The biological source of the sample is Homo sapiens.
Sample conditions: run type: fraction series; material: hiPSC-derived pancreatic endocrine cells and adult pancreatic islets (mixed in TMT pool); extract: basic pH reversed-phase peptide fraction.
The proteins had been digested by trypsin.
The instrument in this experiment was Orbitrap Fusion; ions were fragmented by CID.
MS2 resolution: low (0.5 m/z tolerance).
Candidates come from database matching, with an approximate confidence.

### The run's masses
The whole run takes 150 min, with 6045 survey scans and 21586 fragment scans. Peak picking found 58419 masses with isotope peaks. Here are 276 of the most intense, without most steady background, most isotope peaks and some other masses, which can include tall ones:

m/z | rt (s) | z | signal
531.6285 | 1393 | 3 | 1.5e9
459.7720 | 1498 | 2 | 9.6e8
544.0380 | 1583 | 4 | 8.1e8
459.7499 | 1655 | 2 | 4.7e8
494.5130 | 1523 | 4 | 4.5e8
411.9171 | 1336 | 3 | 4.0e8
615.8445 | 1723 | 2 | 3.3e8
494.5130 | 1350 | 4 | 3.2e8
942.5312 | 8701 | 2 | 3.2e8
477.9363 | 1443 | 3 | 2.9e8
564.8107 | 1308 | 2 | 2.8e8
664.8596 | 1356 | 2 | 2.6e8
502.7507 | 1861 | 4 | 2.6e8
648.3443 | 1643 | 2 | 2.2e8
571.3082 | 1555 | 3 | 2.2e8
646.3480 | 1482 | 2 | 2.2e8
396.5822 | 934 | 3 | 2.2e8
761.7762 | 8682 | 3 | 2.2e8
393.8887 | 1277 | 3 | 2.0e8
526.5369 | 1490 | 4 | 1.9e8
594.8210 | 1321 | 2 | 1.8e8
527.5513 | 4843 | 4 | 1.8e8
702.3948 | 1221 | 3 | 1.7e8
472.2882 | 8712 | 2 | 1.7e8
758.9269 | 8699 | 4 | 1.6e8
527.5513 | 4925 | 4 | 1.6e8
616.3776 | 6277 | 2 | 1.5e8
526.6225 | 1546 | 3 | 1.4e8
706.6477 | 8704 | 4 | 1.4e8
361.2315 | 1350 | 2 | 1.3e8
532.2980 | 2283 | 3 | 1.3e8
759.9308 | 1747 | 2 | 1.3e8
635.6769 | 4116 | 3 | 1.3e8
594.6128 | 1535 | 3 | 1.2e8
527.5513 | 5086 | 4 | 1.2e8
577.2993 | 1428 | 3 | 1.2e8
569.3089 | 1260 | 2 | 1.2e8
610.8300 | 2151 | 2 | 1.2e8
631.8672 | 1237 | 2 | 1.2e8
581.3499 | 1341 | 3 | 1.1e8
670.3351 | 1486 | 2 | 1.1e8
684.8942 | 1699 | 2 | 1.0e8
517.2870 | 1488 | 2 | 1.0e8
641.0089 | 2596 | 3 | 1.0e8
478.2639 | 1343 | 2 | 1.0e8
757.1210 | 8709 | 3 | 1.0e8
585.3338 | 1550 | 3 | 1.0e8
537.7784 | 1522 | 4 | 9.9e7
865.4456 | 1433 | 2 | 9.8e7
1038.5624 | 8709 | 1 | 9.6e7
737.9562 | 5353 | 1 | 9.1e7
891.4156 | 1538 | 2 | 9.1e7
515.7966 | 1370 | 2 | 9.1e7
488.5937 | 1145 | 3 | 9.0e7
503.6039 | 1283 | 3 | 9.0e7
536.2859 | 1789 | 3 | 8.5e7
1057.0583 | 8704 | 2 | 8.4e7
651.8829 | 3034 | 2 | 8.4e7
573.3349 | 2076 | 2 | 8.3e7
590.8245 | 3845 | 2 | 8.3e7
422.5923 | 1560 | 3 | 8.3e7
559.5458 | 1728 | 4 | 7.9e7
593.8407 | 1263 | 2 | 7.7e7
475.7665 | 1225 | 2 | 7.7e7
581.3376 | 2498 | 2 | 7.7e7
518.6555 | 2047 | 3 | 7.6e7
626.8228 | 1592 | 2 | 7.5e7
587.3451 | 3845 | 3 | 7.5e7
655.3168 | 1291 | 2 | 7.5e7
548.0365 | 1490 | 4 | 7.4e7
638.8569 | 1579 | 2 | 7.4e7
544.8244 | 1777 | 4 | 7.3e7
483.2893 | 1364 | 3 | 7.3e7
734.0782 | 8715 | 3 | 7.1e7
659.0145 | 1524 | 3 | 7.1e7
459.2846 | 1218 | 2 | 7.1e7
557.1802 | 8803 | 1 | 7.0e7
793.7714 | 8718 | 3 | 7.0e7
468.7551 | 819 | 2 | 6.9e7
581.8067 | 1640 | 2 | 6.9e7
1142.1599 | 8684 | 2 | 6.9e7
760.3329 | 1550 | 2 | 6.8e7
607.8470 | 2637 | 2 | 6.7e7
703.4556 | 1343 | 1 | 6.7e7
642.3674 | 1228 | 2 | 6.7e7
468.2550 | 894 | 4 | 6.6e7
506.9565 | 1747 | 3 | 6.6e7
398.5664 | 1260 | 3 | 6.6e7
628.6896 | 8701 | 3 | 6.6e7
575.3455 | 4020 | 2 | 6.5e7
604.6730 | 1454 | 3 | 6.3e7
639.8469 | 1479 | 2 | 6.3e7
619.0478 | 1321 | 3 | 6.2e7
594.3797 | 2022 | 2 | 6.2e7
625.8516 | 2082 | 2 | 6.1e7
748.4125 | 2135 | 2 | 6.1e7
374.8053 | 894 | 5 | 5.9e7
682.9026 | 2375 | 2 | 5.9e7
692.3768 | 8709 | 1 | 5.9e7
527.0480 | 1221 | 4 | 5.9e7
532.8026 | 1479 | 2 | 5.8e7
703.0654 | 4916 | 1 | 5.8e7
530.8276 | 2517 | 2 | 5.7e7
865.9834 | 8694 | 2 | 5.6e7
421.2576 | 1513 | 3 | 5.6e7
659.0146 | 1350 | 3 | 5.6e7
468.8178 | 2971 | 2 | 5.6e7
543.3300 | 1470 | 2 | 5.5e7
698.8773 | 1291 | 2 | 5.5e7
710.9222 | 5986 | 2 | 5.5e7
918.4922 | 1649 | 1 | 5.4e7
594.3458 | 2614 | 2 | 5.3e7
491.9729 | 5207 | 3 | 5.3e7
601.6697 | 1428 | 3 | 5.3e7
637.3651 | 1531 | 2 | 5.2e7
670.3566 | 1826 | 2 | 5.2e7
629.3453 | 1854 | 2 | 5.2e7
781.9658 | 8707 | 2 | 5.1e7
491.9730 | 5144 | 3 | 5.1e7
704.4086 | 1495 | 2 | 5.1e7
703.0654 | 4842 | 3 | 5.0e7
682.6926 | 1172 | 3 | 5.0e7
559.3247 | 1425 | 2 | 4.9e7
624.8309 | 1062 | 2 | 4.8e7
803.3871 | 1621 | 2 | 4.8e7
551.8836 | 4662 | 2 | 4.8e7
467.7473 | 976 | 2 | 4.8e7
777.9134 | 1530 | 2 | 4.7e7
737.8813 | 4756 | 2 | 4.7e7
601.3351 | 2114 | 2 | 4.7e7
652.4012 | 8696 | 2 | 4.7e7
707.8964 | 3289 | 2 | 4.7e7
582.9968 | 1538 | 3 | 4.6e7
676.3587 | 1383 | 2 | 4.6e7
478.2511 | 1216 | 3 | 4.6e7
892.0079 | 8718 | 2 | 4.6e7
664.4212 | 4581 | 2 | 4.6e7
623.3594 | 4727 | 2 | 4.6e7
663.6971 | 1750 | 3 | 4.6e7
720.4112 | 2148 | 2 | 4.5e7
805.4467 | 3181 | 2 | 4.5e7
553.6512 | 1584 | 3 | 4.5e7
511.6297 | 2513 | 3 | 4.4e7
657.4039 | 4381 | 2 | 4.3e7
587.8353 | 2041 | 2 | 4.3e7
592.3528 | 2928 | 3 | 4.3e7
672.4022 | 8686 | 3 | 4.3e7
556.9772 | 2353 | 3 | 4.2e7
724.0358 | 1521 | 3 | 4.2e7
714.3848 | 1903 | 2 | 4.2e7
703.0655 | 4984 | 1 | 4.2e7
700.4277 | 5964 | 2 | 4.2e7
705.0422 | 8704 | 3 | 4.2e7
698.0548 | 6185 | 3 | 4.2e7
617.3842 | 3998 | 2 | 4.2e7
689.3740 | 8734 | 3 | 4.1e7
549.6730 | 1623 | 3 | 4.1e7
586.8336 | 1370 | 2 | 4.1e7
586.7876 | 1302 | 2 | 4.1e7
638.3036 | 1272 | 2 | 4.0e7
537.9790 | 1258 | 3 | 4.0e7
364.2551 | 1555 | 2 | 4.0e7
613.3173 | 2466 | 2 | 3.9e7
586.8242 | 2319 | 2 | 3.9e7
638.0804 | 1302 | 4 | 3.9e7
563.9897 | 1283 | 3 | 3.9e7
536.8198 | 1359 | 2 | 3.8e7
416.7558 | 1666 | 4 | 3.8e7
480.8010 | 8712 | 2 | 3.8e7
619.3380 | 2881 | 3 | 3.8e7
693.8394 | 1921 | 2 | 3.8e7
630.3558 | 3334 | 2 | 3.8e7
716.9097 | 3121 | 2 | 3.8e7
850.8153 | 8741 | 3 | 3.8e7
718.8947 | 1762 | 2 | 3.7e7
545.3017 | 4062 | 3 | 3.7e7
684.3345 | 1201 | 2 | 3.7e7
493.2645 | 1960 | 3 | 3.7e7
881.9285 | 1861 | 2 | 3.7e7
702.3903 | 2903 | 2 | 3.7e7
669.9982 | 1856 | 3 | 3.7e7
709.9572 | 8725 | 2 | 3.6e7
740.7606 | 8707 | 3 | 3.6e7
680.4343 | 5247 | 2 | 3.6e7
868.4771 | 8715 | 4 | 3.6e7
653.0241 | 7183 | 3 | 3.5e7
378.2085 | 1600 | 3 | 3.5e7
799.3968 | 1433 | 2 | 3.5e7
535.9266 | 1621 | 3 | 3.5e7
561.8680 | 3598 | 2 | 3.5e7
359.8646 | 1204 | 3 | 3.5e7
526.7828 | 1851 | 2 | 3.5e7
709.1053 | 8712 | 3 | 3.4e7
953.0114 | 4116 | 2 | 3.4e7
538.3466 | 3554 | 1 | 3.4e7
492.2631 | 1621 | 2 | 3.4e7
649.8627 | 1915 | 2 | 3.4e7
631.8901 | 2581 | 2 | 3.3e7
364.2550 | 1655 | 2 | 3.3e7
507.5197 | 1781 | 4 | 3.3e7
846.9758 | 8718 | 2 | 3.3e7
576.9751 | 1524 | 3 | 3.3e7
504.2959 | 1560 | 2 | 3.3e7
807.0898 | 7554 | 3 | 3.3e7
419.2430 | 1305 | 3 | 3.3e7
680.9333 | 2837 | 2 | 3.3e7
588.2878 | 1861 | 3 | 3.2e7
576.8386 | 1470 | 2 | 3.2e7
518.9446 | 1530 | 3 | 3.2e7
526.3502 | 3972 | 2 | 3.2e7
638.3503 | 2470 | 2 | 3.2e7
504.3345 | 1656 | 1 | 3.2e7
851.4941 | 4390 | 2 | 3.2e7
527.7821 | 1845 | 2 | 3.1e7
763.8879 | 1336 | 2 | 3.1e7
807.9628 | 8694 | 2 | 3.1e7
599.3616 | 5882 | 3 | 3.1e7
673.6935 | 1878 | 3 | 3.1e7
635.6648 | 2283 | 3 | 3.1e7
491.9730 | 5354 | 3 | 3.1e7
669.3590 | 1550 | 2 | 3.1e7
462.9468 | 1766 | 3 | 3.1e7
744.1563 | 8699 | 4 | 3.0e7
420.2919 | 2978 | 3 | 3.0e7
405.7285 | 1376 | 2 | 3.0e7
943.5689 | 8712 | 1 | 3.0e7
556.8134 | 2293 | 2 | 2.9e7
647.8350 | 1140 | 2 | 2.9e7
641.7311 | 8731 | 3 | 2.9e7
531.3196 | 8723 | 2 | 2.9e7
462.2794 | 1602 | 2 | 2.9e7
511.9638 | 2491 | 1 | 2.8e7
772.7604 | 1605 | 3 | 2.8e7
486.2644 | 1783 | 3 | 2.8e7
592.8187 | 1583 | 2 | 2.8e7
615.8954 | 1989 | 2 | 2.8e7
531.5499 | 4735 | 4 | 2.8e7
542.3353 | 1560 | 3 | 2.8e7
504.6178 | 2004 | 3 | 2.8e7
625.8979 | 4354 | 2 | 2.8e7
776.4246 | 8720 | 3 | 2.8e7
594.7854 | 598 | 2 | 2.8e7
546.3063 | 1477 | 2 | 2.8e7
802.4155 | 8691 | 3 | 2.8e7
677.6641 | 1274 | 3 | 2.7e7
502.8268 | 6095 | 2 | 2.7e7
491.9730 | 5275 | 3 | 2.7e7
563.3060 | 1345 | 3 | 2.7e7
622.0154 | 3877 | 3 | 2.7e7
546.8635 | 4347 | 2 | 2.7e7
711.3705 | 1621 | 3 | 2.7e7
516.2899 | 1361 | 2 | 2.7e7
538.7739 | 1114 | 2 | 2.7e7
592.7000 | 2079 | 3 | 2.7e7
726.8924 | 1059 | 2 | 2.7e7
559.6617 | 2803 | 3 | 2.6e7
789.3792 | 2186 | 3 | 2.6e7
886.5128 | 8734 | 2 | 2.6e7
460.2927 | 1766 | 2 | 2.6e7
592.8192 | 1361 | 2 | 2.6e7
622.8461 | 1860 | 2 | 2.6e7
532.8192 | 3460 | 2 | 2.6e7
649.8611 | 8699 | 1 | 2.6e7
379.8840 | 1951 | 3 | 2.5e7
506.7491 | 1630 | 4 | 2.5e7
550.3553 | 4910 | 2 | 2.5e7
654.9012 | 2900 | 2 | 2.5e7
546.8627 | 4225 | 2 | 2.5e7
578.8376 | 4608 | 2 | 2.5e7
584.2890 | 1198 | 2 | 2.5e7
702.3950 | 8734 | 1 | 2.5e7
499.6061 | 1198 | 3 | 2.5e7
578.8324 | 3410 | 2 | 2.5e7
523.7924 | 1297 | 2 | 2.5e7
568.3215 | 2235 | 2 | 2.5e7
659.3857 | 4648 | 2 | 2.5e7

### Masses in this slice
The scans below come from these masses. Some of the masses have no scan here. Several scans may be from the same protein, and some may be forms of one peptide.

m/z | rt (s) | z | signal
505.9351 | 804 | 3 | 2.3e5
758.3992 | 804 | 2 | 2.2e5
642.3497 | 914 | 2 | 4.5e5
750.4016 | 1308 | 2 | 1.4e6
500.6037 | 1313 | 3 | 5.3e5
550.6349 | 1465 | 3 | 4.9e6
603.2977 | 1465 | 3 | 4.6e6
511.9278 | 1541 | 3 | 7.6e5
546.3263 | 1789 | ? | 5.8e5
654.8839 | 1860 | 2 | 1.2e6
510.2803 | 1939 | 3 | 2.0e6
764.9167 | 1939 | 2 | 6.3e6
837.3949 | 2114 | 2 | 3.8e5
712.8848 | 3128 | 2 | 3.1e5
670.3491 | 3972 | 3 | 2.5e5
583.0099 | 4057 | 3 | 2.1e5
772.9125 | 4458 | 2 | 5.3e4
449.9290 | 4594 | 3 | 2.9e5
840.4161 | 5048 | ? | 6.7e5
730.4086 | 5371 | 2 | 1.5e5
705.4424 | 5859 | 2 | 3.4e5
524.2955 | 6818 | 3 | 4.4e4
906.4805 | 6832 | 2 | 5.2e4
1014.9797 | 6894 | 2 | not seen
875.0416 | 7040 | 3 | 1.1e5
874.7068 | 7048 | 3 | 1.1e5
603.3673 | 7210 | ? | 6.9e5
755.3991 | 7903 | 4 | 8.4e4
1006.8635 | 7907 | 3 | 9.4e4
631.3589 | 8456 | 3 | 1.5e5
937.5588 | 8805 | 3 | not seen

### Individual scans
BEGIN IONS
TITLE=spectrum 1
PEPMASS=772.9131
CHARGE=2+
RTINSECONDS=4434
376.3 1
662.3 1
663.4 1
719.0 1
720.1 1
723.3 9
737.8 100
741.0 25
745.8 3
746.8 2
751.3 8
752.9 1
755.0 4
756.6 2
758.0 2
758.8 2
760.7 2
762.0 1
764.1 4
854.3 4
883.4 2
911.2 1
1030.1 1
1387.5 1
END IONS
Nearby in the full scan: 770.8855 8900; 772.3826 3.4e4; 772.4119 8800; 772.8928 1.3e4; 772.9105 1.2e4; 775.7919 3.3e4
Fragment assignments:
* 854.3 = a6
Top hit: [+229.1629]-AM[+15.9949]ADFTTWK[+229.1629] - 90%
From: Midasin (MDN1, Q9NU22)

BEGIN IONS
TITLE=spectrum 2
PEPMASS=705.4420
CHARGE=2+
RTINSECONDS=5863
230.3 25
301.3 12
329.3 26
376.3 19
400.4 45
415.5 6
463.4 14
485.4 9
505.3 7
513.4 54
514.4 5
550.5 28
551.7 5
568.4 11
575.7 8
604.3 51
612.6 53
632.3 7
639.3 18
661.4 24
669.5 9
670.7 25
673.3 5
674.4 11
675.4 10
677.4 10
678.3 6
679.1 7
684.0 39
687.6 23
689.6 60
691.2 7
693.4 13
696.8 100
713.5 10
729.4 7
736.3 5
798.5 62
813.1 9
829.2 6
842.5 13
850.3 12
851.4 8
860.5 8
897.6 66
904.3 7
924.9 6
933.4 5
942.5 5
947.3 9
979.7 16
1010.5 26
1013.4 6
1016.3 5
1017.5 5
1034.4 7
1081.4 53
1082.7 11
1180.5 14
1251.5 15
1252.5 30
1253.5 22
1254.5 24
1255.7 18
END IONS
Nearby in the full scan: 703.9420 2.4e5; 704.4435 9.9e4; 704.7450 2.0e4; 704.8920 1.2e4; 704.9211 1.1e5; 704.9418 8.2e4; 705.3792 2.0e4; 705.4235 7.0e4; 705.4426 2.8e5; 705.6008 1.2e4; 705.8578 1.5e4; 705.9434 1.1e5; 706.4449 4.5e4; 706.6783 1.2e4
Fragment assignments:
* 376.3 = y1
* 463.4 = y2
* 550.5 = y3
* 798.5 = y5
* 897.6 = y6
* 1010.5 = y7
* 329.3 = b1
* 400.4 = b2
* 513.4 = b3
* 612.6 = b4
* 713.5 = b5
* 301.3 = a1
* 485.4 = a3
* 696.8 = precursor-H2O^2+
* 514.4 = b3 13C
* 551.7 = y3 13C
Top hit: [+229.1629]-VAIVTFSSK[+229.1629] - 99%
From: Sushi, von Willebrand factor type A, EGF and pentraxin domain-containing protein 1 (SVEP1, Q4LDE5)

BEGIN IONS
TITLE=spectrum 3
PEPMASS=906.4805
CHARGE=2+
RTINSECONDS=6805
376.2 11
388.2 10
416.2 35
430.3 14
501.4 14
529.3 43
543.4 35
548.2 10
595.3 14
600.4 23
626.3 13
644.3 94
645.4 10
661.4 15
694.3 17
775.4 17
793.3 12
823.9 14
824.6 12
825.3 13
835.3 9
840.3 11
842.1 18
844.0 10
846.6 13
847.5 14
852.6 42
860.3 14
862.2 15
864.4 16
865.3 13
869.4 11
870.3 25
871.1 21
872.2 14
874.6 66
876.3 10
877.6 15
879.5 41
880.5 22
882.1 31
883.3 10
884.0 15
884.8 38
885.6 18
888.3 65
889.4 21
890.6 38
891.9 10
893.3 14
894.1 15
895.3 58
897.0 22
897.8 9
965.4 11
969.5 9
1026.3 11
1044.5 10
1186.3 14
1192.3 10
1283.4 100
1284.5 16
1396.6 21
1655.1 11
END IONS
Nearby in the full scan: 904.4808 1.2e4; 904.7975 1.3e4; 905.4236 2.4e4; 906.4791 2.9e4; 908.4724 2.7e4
Fragment assignments:
* 847.5 = y7
* 1283.4 = y11
* 1396.6 = y12
* 416.2 = b2
* 529.3 = b3
* 626.3 = b4
* 852.6 = b6
* 965.4 = b7
* 388.2 = a2
* 501.4 = a3
* 1284.5 = y11 13C
Top hit: [+229.1629]-GELPPELVQQMEGR - 90%
From: Calcineurin-binding protein cabin-1 (CABIN1, Q9Y6J0)

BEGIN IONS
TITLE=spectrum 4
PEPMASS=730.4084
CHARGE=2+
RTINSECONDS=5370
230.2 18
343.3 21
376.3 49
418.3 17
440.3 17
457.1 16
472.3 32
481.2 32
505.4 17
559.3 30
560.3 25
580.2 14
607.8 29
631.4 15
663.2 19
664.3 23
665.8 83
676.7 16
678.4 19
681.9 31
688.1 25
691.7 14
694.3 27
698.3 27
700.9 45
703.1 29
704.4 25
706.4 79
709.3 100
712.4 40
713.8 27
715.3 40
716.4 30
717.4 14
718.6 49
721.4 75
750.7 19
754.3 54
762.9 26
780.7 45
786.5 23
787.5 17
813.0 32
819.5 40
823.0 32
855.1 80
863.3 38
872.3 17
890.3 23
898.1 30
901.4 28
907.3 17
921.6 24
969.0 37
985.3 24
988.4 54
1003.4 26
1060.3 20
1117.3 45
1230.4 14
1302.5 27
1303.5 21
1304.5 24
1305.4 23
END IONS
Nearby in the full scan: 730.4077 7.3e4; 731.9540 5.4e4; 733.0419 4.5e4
Fragment assignments:
* 457.1 = y4
* 754.3 = y7
* 901.4 = y8
* 988.4 = y9
* 1117.3 = y10
* 343.3 = b1
* 472.3 = b2
* 559.3 = b3
* 706.4 = b4
* 890.3 = b6
* 1003.4 = b7
* 688.1 = b4-H2O
* 872.3 = b6-H2O
* 678.4 = a4
* 721.4 = precursor-H2O^2+
Top hit: [+229.1629]-LESFPSIGPQR - 99%
From: Calcineurin-binding protein cabin-1 (CABIN1, Q9Y6J0)

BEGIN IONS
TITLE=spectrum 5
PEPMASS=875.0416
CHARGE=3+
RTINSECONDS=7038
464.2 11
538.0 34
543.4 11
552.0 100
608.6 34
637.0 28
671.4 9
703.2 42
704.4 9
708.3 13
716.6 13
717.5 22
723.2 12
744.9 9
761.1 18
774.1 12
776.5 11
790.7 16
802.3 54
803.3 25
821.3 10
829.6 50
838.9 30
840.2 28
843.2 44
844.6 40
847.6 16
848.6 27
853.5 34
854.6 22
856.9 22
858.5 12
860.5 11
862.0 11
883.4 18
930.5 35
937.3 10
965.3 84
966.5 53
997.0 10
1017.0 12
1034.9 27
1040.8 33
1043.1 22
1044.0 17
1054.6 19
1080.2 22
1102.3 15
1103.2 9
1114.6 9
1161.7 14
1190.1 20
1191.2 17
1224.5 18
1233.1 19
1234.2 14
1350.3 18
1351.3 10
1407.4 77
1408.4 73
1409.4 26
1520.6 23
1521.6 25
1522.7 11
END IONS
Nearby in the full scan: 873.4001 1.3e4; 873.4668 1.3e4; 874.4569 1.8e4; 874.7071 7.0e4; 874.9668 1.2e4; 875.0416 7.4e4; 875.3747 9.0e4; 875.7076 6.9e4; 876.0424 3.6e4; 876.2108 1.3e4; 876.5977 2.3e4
Fragment assignments:
* 464.2 = y3
* 723.2 = y5
* 883.4 = y6
* 1043.1 = y7
* 1190.1 = y8
* 1350.3 = y9
* 1407.4 = y10
* 1520.6 = y11
* 761.1 = y11^2+
* 829.6 = y12^2+
* 1040.8 = y15^2+
* 1161.7 = y17^2+
* 543.4 = b3
* 703.2 = b4
* 802.3 = b5
* 965.3 = b6
* 1102.3 = b7
* 552.0 = b7^2+
* 608.6 = b8^2+
* 637.0 = b9^2+
* 790.7 = b11^2+
* 1080.2 = b15^2+
* 1224.5 = b17^2+
* 803.3 = b5 13C
* 1044.0 = y7 13C
* 1103.2 = b7 13C
* 1191.2 = y8 13C
* 1351.3 = y9 13C
* 1408.4 = y10 13C
* 1521.6 = y11 13C
Top hit: [+229.1629]-ALEC[+57.0215]VYHLGC[+57.0215]FC[+57.0215]C[+57.0215]C[+57.0215]VC[+57.0215]ER isolated at M+1 - 99%
From: LIM homeobox transcription factor 1-beta (LMX1B, O60663)

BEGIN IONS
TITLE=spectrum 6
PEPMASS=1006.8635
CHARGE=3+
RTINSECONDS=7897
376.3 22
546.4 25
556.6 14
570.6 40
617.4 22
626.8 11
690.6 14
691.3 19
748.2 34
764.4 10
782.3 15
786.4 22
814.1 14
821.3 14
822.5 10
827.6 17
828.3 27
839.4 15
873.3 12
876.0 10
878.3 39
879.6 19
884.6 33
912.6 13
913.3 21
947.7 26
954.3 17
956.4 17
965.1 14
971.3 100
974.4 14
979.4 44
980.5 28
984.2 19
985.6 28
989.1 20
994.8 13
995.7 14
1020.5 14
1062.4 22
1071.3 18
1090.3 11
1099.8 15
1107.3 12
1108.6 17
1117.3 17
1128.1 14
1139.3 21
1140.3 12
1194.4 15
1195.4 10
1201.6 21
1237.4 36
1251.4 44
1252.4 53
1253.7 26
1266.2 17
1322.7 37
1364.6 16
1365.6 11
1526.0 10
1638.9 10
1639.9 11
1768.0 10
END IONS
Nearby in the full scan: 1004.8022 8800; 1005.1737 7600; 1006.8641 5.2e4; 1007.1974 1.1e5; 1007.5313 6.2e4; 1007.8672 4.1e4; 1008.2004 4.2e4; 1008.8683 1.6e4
Fragment assignments:
* 376.3 = y1
* 546.4 = y3
* 617.4 = y4
* 764.4 = y5
* 821.3 = y6
* 878.3 = y7
* 979.4 = y8
* 1107.3 = y9
* 1194.4 = y10
* 1251.4 = y11
* 1364.6 = y12
* 1638.9 = y14
* 1117.3 = y19^2+
* 786.4 = b5
* 873.3 = b6
* 1139.3 = b8
* 570.6 = b8^2+
* 1252.4 = b9
* 626.8 = b9^2+
* 690.6 = b10^2+
* 748.2 = b11^2+
* 828.3 = b12^2+
* 884.6 = b13^2+
* 913.3 = b14^2+
* 956.4 = b15^2+
* 1020.5 = b16^2+
* 1071.3 = b17^2+
* 1099.8 = b18^2+
* 1128.1 = b19^2+
* 1201.6 = b20^2+
* 1237.4 = b21^2+
* 974.4 = a7
* 822.5 = y6 13C
* 980.5 = y8 13C
* 1140.3 = b8 13C
* 1195.4 = y10 13C
* 1365.6 = y12 13C
* 1639.9 = y14 13C
Top hit: [+229.1629]-EVQTVSEHIQNC[+57.0215]LGSQTGGFAGIK[+229.1629] - 99%
From: Midasin (MDN1, Q9NU22)

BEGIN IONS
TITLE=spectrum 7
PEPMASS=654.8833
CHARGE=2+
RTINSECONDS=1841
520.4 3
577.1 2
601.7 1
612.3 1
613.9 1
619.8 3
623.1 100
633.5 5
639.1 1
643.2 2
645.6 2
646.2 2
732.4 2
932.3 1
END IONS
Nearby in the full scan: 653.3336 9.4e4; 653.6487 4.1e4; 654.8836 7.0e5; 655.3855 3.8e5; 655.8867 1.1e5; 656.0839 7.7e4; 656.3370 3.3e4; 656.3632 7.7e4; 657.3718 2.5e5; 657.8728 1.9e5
Fragment assignments:
* 520.4 = y3
* 633.5 = y4
Top hit: [+229.1629]-M[+15.9949]AEVIGSK[+229.1629] - 90%
From: Midasin (MDN1, Q9NU22)

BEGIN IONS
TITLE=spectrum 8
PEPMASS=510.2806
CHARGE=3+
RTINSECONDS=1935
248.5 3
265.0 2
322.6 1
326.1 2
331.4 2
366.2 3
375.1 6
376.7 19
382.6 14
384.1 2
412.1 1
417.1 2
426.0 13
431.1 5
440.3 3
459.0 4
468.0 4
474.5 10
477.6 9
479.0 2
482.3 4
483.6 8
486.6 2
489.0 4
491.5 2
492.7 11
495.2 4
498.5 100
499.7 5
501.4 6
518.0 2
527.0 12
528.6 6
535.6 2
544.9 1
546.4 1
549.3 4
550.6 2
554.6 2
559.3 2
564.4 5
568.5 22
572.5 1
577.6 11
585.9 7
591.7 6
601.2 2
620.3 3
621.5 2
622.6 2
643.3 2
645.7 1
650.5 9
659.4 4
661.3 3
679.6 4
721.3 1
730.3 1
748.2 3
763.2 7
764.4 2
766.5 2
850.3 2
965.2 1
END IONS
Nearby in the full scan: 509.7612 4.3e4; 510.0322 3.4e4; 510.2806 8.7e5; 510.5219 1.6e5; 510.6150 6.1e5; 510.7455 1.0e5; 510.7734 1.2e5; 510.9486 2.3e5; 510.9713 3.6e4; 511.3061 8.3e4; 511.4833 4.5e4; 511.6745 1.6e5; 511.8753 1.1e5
Fragment assignments:
* 376.7 = y1
* 477.6 = y2
* 564.4 = y3
* 679.6 = y4
* 440.3 = y6^2+
* 585.9 = y8^2+
* 650.5 = b3
* 382.6 = b4^2+
* 426.0 = b5^2+
* 483.6 = b6^2+
* 527.0 = b7^2+
* 577.6 = b8^2+
* 474.5 = b6-H2O^2+
* 568.5 = b8-H2O^2+
Top hit: [+229.1629]-EYQLSDSTK[+229.1629] - 99%
From: Guanine nucleotide-binding protein G(q) subunit alpha (GNAQ, P50148)

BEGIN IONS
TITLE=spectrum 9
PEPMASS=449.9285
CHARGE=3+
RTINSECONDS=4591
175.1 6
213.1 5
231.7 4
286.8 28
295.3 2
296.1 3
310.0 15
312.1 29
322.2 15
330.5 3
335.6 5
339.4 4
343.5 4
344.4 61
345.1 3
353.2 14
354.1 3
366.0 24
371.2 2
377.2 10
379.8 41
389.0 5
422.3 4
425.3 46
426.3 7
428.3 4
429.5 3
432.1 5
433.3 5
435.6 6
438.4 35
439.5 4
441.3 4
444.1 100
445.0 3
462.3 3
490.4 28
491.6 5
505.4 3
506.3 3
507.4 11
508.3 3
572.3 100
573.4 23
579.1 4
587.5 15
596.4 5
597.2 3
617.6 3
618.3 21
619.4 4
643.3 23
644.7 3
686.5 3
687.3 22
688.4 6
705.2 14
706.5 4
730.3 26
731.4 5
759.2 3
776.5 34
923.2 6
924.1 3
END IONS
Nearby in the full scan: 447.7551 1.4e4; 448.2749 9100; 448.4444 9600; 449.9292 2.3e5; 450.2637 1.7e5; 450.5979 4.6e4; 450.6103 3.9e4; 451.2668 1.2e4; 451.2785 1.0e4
Fragment assignments:
* 175.1 = y1
* 312.1 = y2
* 425.3 = y3
* 572.3 = y4
* 286.8 = y4^2+
* 643.3 = y5
* 322.2 = y5^2+
* 730.3 = y6
* 366.0 = y6^2+
* 377.2 = b1
* 490.4 = b2
* 618.3 = b3
* 705.2 = b4
* 353.2 = b4^2+
* 776.5 = b5
* 587.5 = b8^2+
* 687.3 = b4-H2O
* 344.4 = b4-H2O^2+
* 379.8 = b5-H2O^2+
* 444.1 = precursor-H2O^3+
* 426.3 = y3 13C
* 573.4 = y4 13C
* 619.4 = b3 13C
* 688.4 = b4-H2O 13C
* 731.4 = y6 13C
Top hit: [+229.1629]-FLQSAFLHR - 99%
From: Phosphatidylinositol 3,4,5-trisphosphate-dependent Rac exchanger 1 protein (PREX1, Q8TCU6)

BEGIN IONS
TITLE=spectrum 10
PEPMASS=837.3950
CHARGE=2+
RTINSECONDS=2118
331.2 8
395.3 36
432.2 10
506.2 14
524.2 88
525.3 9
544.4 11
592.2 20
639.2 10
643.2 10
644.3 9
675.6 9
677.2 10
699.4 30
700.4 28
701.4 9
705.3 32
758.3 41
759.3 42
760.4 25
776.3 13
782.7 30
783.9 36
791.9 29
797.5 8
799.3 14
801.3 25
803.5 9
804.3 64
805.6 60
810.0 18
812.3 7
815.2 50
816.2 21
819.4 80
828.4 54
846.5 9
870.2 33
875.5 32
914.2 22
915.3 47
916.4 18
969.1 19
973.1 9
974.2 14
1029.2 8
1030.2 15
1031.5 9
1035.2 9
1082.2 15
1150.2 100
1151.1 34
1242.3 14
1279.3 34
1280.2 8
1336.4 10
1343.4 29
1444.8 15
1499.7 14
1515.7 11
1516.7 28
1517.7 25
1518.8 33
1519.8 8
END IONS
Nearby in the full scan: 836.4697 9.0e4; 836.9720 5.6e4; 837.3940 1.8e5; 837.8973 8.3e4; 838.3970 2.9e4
Fragment assignments:
* 395.3 = y3
* 524.2 = y4
* 639.2 = y5
* 799.3 = y6
* 870.2 = y7
* 969.1 = y8
* 1082.2 = y9
* 1242.3 = y10
* 1343.4 = y11
* 331.2 = b1
* 432.2 = b2
* 592.2 = b3
* 705.3 = b4
* 804.3 = b5
* 875.5 = b6
* 1035.2 = b7
* 1279.3 = b9
* 1336.4 = b10
* 1499.7 = b11
* 506.2 = y4-H2O
* 677.2 = a4
* 776.3 = a5
* 828.4 = precursor-H2O^2+
* 525.3 = y4 13C
* 1280.2 = b9 13C
Top hit: [+229.1629]-TTC[+57.0215]LVAC[+57.0215]DEGYR - 99%
From: Sushi, von Willebrand factor type A, EGF and pentraxin domain-containing protein 1 (SVEP1, Q4LDE5)

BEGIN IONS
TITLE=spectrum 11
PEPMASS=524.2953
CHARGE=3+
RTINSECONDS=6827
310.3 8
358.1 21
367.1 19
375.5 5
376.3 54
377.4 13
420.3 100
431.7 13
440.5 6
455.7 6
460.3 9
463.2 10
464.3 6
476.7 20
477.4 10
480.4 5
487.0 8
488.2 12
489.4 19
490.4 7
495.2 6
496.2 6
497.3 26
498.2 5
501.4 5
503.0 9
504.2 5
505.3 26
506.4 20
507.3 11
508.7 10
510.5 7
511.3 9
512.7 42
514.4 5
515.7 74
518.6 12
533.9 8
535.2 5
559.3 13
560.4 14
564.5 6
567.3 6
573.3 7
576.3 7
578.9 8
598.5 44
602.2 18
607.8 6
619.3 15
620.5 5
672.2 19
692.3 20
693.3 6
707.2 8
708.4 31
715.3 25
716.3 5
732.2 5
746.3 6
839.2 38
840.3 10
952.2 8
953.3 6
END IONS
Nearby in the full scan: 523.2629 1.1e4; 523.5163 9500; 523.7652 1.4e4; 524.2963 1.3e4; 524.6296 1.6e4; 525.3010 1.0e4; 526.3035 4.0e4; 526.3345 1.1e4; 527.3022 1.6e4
Fragment assignments:
* 376.3 = y1
* 505.3 = y2
* 619.3 = y3
* 367.1 = y4^2+
* 692.3 = b3
* 839.2 = b4
* 420.3 = b4^2+
* 476.7 = b5^2+
* 533.9 = b6^2+
* 598.5 = b7^2+
* 602.2 = y3-NH3
* 518.6 = precursor-H2O^3+
* 377.4 = y1 13C
* 693.3 = b3 13C
* 840.3 = b4 13C
Top hit: [+229.1629]-YWLM[+15.9949]LNEK[+229.1629] - 99%
From: Prostaglandin E synthase 2 (PTGES2, Q9H7Z7)

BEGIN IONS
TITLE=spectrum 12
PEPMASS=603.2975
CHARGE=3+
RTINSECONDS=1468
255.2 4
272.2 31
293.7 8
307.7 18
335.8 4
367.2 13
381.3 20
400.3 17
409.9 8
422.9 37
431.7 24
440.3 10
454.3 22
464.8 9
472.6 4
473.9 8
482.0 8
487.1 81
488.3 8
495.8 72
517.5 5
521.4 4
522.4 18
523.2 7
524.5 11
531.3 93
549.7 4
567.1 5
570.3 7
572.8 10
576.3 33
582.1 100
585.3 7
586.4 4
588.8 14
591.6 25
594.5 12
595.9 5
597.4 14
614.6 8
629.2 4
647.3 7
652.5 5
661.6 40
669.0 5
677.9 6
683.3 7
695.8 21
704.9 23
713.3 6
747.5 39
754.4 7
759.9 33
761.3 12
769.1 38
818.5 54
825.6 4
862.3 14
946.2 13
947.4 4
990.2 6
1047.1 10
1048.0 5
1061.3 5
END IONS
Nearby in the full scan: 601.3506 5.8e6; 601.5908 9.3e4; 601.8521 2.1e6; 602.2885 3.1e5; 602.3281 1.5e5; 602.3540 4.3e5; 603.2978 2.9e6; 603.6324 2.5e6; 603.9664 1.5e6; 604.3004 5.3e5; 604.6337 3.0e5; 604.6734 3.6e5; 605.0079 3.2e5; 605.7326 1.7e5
Fragment assignments:
* 272.2 = y2
* 400.3 = y3
* 747.5 = y6
* 818.5 = y7
* 409.9 = y7^2+
* 473.9 = y8^2+
* 524.5 = y9^2+
* 677.9 = y11^2+
* 454.3 = b2
* 307.7 = b3^2+
* 761.3 = b4
* 381.3 = b4^2+
* 431.7 = b5^2+
* 495.8 = b6^2+
* 531.3 = b7^2+
* 661.6 = b9^2+
* 704.9 = b10^2+
* 769.1 = b11^2+
* 255.2 = y2-NH3
* 464.8 = y8-H2O^2+
* 588.8 = y10-H2O^2+
* 522.4 = b7-H2O^2+
* 595.9 = b8-H2O^2+
* 652.5 = b9-H2O^2+
* 695.8 = b10-H2O^2+
* 759.9 = b11-H2O^2+
Top hit: [+229.1629]-SHC[+57.0215]FTQAM[+15.9949]LSQPR - 99%
From: Phosphatidylethanolamine N-methyltransferase (PEMT, Q9UBM1)

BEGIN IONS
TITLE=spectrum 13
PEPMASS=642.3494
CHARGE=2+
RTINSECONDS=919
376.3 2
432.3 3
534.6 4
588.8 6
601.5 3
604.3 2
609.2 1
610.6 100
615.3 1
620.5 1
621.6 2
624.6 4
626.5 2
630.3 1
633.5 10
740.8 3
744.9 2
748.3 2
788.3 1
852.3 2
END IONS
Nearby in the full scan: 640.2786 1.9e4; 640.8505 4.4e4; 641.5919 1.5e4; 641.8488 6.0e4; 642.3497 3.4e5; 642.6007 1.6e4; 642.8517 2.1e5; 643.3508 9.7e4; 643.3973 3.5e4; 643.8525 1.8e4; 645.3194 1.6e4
Fragment assignments:
* 432.3 = b2
* 604.3 = a4
* 633.5 = precursor-H2O^2+
Top hit: [+229.1629]-SDTVM[+15.9949]EK[+229.1629] - 35%
From: Abasic site processing protein HMCES (HMCES, Q96FZ2), if the peptide is right

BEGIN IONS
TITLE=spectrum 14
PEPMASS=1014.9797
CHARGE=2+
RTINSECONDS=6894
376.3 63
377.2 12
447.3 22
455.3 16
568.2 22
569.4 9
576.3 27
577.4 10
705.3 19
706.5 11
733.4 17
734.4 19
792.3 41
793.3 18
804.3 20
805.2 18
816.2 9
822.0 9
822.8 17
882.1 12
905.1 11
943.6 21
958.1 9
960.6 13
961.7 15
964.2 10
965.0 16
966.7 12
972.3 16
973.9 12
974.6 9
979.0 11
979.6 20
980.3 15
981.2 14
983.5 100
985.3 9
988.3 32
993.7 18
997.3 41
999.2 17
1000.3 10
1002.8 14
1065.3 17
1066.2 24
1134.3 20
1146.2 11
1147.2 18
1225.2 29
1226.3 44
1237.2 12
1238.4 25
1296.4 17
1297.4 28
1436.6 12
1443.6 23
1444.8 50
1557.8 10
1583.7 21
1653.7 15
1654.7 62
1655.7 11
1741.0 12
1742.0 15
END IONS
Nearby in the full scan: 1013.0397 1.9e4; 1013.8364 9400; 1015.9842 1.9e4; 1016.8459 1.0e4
Fragment assignments:
* 376.3 = y1
* 447.3 = y2
* 576.3 = y3
* 705.3 = y4
* 792.3 = y5
* 1065.3 = y7
* 1296.4 = y9
* 1443.6 = y10
* 943.6 = y14^2+
* 733.4 = b6
* 804.3 = b7
* 964.2 = b8
* 1653.7 = b14
* 455.3 = b4-H2O
* 568.2 = b5-H2O
* 377.2 = y1 13C
* 569.4 = b5-H2O 13C
* 577.4 = y3 13C
* 793.3 = y5 13C
Top hit: [+42.0106]-TLESIM[+15.9949]AC[+57.0215]C[+57.0215]LSEEAK[+229.1629] - 99%
From: Guanine nucleotide-binding protein G(q) subunit alpha (GNAQ, P50148)

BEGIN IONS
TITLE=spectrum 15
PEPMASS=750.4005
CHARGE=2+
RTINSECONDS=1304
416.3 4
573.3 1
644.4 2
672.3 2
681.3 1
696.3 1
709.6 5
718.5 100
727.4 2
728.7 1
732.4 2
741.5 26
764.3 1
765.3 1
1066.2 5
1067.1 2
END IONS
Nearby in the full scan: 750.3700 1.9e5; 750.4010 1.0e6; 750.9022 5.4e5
Fragment assignments:
* 741.5 = precursor-H2O^2+
Top hit: [+229.1629]-TNQVM[+15.9949]SSMK[+229.1629] - 85%
From: RUN and FYVE domain-containing protein 1 (RUFY1, Q96T51)

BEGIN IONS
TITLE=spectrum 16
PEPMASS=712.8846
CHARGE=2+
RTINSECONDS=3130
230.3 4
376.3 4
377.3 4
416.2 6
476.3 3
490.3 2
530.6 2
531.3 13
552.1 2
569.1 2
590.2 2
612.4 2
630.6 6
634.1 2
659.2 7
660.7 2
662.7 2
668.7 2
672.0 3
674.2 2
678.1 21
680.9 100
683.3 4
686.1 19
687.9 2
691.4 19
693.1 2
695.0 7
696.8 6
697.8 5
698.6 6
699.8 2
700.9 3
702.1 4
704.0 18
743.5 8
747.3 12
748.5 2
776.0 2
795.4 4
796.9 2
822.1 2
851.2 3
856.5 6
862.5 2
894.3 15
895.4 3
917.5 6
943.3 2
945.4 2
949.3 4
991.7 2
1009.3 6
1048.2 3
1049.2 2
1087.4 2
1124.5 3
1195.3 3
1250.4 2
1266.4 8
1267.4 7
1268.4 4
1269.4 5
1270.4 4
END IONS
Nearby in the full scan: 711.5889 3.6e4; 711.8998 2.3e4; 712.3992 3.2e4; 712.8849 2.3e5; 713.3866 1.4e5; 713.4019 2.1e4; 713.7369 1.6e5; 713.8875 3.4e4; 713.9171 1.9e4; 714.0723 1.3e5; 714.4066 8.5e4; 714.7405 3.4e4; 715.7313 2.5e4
Fragment assignments:
* 795.4 = y7
* 894.3 = y8
* 1124.5 = y10
* 416.2 = b2
* 531.3 = b3
* 743.5 = b5
* 856.5 = b6
* 1087.4 = b9
* 377.3 = y3-H2O
* 612.4 = b4-H2O
* 704.0 = precursor-H2O^2+
* 895.4 = y8 13C
Top hit: [+229.1629]-ADDVILSSGYR - 50% or [+229.1629]-ADDVIISSGYR - 50%
The sequence fits with Ile and with Leu.
From: Acyl-coenzyme A synthetase ACSM3, mitochondrial (ACSM3, Q53FZ2) (or a close relative)

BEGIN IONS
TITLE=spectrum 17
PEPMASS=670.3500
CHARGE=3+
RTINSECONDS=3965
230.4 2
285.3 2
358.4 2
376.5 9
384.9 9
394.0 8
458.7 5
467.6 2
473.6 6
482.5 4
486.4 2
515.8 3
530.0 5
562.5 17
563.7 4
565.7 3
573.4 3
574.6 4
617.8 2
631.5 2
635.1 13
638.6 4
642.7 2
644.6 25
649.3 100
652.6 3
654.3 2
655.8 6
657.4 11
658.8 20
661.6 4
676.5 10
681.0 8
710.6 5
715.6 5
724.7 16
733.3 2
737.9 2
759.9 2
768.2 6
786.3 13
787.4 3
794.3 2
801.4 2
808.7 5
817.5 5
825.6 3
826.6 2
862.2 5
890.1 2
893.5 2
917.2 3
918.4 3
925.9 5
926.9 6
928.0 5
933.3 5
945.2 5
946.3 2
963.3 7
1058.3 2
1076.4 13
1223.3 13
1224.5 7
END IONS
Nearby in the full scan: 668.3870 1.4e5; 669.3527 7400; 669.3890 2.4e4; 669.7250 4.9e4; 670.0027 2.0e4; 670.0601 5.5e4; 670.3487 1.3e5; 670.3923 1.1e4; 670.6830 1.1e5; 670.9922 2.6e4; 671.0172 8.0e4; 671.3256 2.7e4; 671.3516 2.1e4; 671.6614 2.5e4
Fragment assignments:
* 562.5 = y2
* 649.3 = y3
* 786.3 = y4
* 394.0 = y4^2+
* 933.3 = y5
* 733.3 = b4
* 862.2 = b5
* 963.3 = b6
* 1076.4 = b7
* 1223.3 = b8
* 681.0 = b9^2+
* 724.7 = b10^2+
* 768.2 = y4-H2O
* 787.4 = y4 13C
* 1224.5 = b8 13C
Top hit: [+229.1629]-QQSC[+57.0215]ETLFHSWK[+229.1629] - 99%
From: Midasin (MDN1, Q9NU22)

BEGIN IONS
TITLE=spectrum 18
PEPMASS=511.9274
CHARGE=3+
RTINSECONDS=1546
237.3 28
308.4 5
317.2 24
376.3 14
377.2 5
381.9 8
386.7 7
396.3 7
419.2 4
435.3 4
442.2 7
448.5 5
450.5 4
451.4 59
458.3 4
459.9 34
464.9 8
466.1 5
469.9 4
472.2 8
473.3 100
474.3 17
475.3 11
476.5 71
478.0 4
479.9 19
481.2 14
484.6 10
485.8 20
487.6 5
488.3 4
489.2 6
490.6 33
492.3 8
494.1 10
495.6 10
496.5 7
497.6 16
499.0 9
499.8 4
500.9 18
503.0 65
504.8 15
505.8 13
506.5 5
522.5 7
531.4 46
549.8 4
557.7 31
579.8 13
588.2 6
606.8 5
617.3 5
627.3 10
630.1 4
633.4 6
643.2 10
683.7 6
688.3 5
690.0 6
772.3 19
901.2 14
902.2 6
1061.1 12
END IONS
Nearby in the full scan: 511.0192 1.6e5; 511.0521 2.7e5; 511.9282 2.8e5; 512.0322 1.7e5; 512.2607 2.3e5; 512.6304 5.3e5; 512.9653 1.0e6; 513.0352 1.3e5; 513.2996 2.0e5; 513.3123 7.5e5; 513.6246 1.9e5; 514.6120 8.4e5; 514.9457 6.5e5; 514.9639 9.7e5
Fragment assignments:
* 376.3 = y1
* 473.3 = y2
* 237.3 = y2^2+
* 633.4 = y3
* 381.9 = y4^2+
* 317.2 = b1
* 643.2 = b3
* 772.3 = b4
* 386.7 = b4^2+
* 901.2 = b5
* 451.4 = b5^2+
* 531.4 = b6^2+
* 579.8 = b7^2+
* 377.2 = y1 13C
* 474.3 = y2 13C
* 902.2 = b5 13C
Top hit: [+229.1629]-SYYEEC[+57.0215]PK[+229.1629] - 99%
From: Leucine-rich repeat-containing protein 17 (LRRC17, Q8N6Y2)

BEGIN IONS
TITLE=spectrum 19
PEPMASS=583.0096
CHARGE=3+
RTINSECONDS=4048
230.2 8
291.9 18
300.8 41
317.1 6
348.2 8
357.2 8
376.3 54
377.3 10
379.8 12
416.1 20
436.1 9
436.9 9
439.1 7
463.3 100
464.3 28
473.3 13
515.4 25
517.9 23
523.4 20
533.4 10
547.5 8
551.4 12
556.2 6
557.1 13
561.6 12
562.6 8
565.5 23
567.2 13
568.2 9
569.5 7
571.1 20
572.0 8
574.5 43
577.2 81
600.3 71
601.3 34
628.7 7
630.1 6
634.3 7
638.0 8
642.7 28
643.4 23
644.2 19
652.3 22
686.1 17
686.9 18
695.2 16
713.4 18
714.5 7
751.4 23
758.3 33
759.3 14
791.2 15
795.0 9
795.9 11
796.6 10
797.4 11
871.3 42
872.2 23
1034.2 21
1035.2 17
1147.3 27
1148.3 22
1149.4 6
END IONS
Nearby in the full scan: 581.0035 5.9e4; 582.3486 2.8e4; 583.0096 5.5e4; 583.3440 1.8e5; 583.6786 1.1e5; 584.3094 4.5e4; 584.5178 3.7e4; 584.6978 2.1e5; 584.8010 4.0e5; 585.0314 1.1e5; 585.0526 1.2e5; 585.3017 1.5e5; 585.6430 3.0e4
Fragment assignments:
* 376.3 = y1
* 463.3 = y2
* 600.3 = y3
* 300.8 = y3^2+
* 713.4 = y4
* 357.2 = y4^2+
* 439.1 = y5^2+
* 758.3 = b6
* 379.8 = b6^2+
* 871.3 = b7
* 436.1 = b7^2+
* 517.9 = b8^2+
* 574.5 = b9^2+
* 642.7 = b10^2+
* 695.2 = y11^2+ or y4-H2O
* 577.2 = precursor-H2O^3+
* 377.3 = y1 13C
* 464.3 = y2 13C
* 601.3 = y3 13C
* 714.5 = y4 13C
* 759.3 = b6 13C
* 872.2 = b7 13C
Top hit: [+229.1629]-ELGTAGLYLHSK[+229.1629] - 99%
From: Isoform 3 of Microtubule-associated protein 4 (MAP4, P27816-3)

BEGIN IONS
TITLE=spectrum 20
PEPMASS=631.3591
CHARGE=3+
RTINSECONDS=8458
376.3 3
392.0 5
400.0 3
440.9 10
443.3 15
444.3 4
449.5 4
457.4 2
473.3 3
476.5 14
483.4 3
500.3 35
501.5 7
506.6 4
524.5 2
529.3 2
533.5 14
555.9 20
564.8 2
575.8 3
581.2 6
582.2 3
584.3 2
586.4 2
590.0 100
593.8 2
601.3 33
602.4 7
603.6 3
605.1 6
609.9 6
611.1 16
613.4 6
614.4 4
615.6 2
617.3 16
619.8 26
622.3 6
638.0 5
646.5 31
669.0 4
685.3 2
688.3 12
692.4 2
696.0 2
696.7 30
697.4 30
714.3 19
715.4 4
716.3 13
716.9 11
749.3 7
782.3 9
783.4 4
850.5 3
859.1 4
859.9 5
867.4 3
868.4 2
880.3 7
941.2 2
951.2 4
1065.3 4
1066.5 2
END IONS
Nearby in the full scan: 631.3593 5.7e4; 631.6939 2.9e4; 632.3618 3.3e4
Fragment assignments: nothing assigned
Top hit: unknown

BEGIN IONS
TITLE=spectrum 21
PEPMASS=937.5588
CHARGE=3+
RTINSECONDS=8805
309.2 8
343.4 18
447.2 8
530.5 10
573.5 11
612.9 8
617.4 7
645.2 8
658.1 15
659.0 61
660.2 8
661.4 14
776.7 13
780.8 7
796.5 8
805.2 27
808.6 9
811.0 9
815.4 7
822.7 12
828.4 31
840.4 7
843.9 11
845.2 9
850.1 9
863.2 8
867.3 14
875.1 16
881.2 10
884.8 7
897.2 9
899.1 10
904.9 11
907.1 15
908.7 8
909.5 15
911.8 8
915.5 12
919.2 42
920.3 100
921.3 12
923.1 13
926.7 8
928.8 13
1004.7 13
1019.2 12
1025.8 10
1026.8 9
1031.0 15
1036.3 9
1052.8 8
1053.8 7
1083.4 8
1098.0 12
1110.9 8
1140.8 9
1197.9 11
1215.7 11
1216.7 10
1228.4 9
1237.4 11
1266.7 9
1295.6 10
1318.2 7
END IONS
Fragment assignments: nothing assigned
Top hit: unknown

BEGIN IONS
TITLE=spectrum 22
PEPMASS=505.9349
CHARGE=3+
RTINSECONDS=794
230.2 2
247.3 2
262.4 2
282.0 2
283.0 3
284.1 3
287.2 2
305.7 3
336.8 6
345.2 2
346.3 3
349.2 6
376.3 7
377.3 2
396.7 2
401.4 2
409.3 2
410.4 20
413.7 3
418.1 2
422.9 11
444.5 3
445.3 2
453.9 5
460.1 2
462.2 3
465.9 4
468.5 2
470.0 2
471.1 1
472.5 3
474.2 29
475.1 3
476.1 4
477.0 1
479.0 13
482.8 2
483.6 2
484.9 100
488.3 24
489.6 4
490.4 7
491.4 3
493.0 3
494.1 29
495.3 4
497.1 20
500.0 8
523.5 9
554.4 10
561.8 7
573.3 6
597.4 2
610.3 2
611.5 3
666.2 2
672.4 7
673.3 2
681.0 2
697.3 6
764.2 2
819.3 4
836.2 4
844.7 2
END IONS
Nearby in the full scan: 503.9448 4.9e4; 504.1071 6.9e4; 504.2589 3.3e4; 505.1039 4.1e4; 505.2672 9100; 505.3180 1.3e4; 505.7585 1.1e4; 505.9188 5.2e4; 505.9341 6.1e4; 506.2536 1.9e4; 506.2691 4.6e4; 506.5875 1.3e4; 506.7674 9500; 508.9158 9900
Fragment assignments:
* 376.3 = y1
* 523.5 = y2
* 610.3 = y3
* 697.3 = y4
* 349.2 = y4^2+
* 422.9 = y5^2+
* 573.3 = b3
* 672.4 = b4
* 819.3 = b5
* 410.4 = b5^2+
* 497.1 = b7^2+
* 488.3 = b7-H2O^2+
* 377.3 = y1 13C
* 673.3 = b4 13C
Top hit: [+229.1629]-TNQVM[+15.9949]SSM[+15.9949]K[+229.1629] - 90%
From: RUN and FYVE domain-containing protein 1 (RUFY1, Q96T51)

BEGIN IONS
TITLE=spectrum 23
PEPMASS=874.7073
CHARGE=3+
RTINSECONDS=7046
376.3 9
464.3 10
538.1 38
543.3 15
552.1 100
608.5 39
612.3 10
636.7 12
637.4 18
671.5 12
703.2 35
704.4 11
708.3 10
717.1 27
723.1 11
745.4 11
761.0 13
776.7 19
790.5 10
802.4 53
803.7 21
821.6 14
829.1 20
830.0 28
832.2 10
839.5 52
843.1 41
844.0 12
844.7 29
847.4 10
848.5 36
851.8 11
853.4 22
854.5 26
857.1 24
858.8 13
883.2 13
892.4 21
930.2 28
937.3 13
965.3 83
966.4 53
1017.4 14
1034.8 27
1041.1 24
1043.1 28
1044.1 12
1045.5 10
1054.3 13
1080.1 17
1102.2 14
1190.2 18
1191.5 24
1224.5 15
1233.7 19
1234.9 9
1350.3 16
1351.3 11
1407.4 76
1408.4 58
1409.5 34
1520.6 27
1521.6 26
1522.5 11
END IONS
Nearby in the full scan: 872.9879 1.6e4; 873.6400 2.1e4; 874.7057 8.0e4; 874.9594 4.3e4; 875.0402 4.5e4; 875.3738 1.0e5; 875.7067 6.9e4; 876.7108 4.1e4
Fragment assignments:
* 464.3 = y3
* 723.1 = y5
* 883.2 = y6
* 1043.1 = y7
* 1190.2 = y8
* 1350.3 = y9
* 1407.4 = y10
* 1520.6 = y11
* 761.0 = y11^2+
* 829.1 = y12^2+
* 543.3 = b3
* 703.2 = b4
* 802.4 = b5
* 965.3 = b6
* 552.1 = b7^2+
* 608.5 = b8^2+
* 636.7 = b9^2+
* 717.1 = b10^2+
* 790.5 = b11^2+
* 1080.1 = b15^2+
* 1224.5 = b17^2+
* 966.4 = b6 13C
* 1044.1 = y7 13C
* 1351.3 = y9 13C
* 1408.4 = y10 13C
* 1521.6 = y11 13C
Top hit: [+229.1629]-ALEC[+57.0215]VYHLGC[+57.0215]FC[+57.0215]C[+57.0215]C[+57.0215]VC[+57.0215]ER - 99%
From: LIM homeobox transcription factor 1-beta (LMX1B, O60663)

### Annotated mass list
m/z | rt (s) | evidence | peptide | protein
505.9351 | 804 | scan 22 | [+229.1629]-TNQVM[+15.9949]SSM[+15.9949]K[+229.1629] | RUFY1
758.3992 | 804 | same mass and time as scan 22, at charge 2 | [+229.1629]-TNQVM[+15.9949]SSM[+15.9949]K[+229.1629] | RUFY1
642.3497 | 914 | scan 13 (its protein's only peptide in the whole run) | [+229.1629]-SDTVM[+15.9949]EK[+229.1629] (only a guess) | HMCES, if the peptide is right (rests on one peptide)
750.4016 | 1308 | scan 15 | [+229.1629]-TNQVM[+15.9949]SSMK[+229.1629] | RUFY1
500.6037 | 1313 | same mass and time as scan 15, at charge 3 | [+229.1629]-TNQVM[+15.9949]SSMK[+229.1629] | RUFY1
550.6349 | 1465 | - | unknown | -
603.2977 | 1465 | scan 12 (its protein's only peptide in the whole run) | [+229.1629]-SHC[+57.0215]FTQAM[+15.9949]LSQPR | PEMT (rests on one peptide)
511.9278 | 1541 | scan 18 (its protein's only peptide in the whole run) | [+229.1629]-SYYEEC[+57.0215]PK[+229.1629] | LRRC17 (rests on one peptide)
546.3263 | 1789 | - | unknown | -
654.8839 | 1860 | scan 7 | [+229.1629]-M[+15.9949]AEVIGSK[+229.1629] | MDN1
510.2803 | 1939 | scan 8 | [+229.1629]-EYQLSDSTK[+229.1629] | GNAQ
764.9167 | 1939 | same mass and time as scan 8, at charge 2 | [+229.1629]-EYQLSDSTK[+229.1629] | GNAQ
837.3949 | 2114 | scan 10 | [+229.1629]-TTC[+57.0215]LVAC[+57.0215]DEGYR | SVEP1
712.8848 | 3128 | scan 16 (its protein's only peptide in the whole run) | [+229.1629]-ADDVILSSGYR (I or L uncertain) | ACSM3 (or a close relative) (rests on one peptide)
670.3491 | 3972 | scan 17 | [+229.1629]-QQSC[+57.0215]ETLFHSWK[+229.1629] | MDN1
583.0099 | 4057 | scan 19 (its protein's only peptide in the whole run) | [+229.1629]-ELGTAGLYLHSK[+229.1629] | MAP4 (rests on one peptide)
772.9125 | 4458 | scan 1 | [+229.1629]-AM[+15.9949]ADFTTWK[+229.1629] | MDN1
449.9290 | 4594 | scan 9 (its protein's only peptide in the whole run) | [+229.1629]-FLQSAFLHR | PREX1 (rests on one peptide)
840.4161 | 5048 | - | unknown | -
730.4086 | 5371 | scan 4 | [+229.1629]-LESFPSIGPQR | CABIN1
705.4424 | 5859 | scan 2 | [+229.1629]-VAIVTFSSK[+229.1629] | SVEP1
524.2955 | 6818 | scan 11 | [+229.1629]-YWLM[+15.9949]LNEK[+229.1629] | PTGES2
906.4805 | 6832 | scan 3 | [+229.1629]-GELPPELVQQMEGR | CABIN1
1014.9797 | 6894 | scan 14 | [+42.0106]-TLESIM[+15.9949]AC[+57.0215]C[+57.0215]LSEEAK[+229.1629] | GNAQ
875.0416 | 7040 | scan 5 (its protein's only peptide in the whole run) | [+229.1629]-ALEC[+57.0215]VYHLGC[+57.0215]FC[+57.0215]C[+57.0215]C[+57.0215]VC[+57.0215]ER isolated at M+1 | LMX1B (rests on one peptide)
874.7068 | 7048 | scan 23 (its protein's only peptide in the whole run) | [+229.1629]-ALEC[+57.0215]VYHLGC[+57.0215]FC[+57.0215]C[+57.0215]C[+57.0215]VC[+57.0215]ER | LMX1B (rests on one peptide)
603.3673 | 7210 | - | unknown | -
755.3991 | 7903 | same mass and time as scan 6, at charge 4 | [+229.1629]-EVQTVSEHIQNC[+57.0215]LGSQTGGFAGIK[+229.1629] | MDN1
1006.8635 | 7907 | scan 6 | [+229.1629]-EVQTVSEHIQNC[+57.0215]LGSQTGGFAGIK[+229.1629] | MDN1
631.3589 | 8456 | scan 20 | unknown | -
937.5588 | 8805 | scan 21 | unknown | -

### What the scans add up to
- Scans 1, 6, 7 and 17: 4 peptides of Midasin (MDN1, Q9NU22). These scans cover residues 593-600, 2773-2796, 4406-4417 and 4473-4481 of its 5596 residues.
- Scans 2 and 10: 2 peptides of Sushi, von Willebrand factor type A, EGF and pentraxin domain-containing protein 1 (SVEP1, Q4LDE5). These scans cover residues 122-130 and 460-471 of its 3571 residues.
- Scans 3 and 4: 2 peptides of Calcineurin-binding protein cabin-1 (CABIN1, Q9Y6J0). These scans cover residues 445-455 and 1166-1179 of its 2220 residues.
- Scans 8 and 14: 2 peptides of Guanine nucleotide-binding protein G(q) subunit alpha (GNAQ, P50148). These scans cover residues 2-16 and 150-158 of its 359 residues.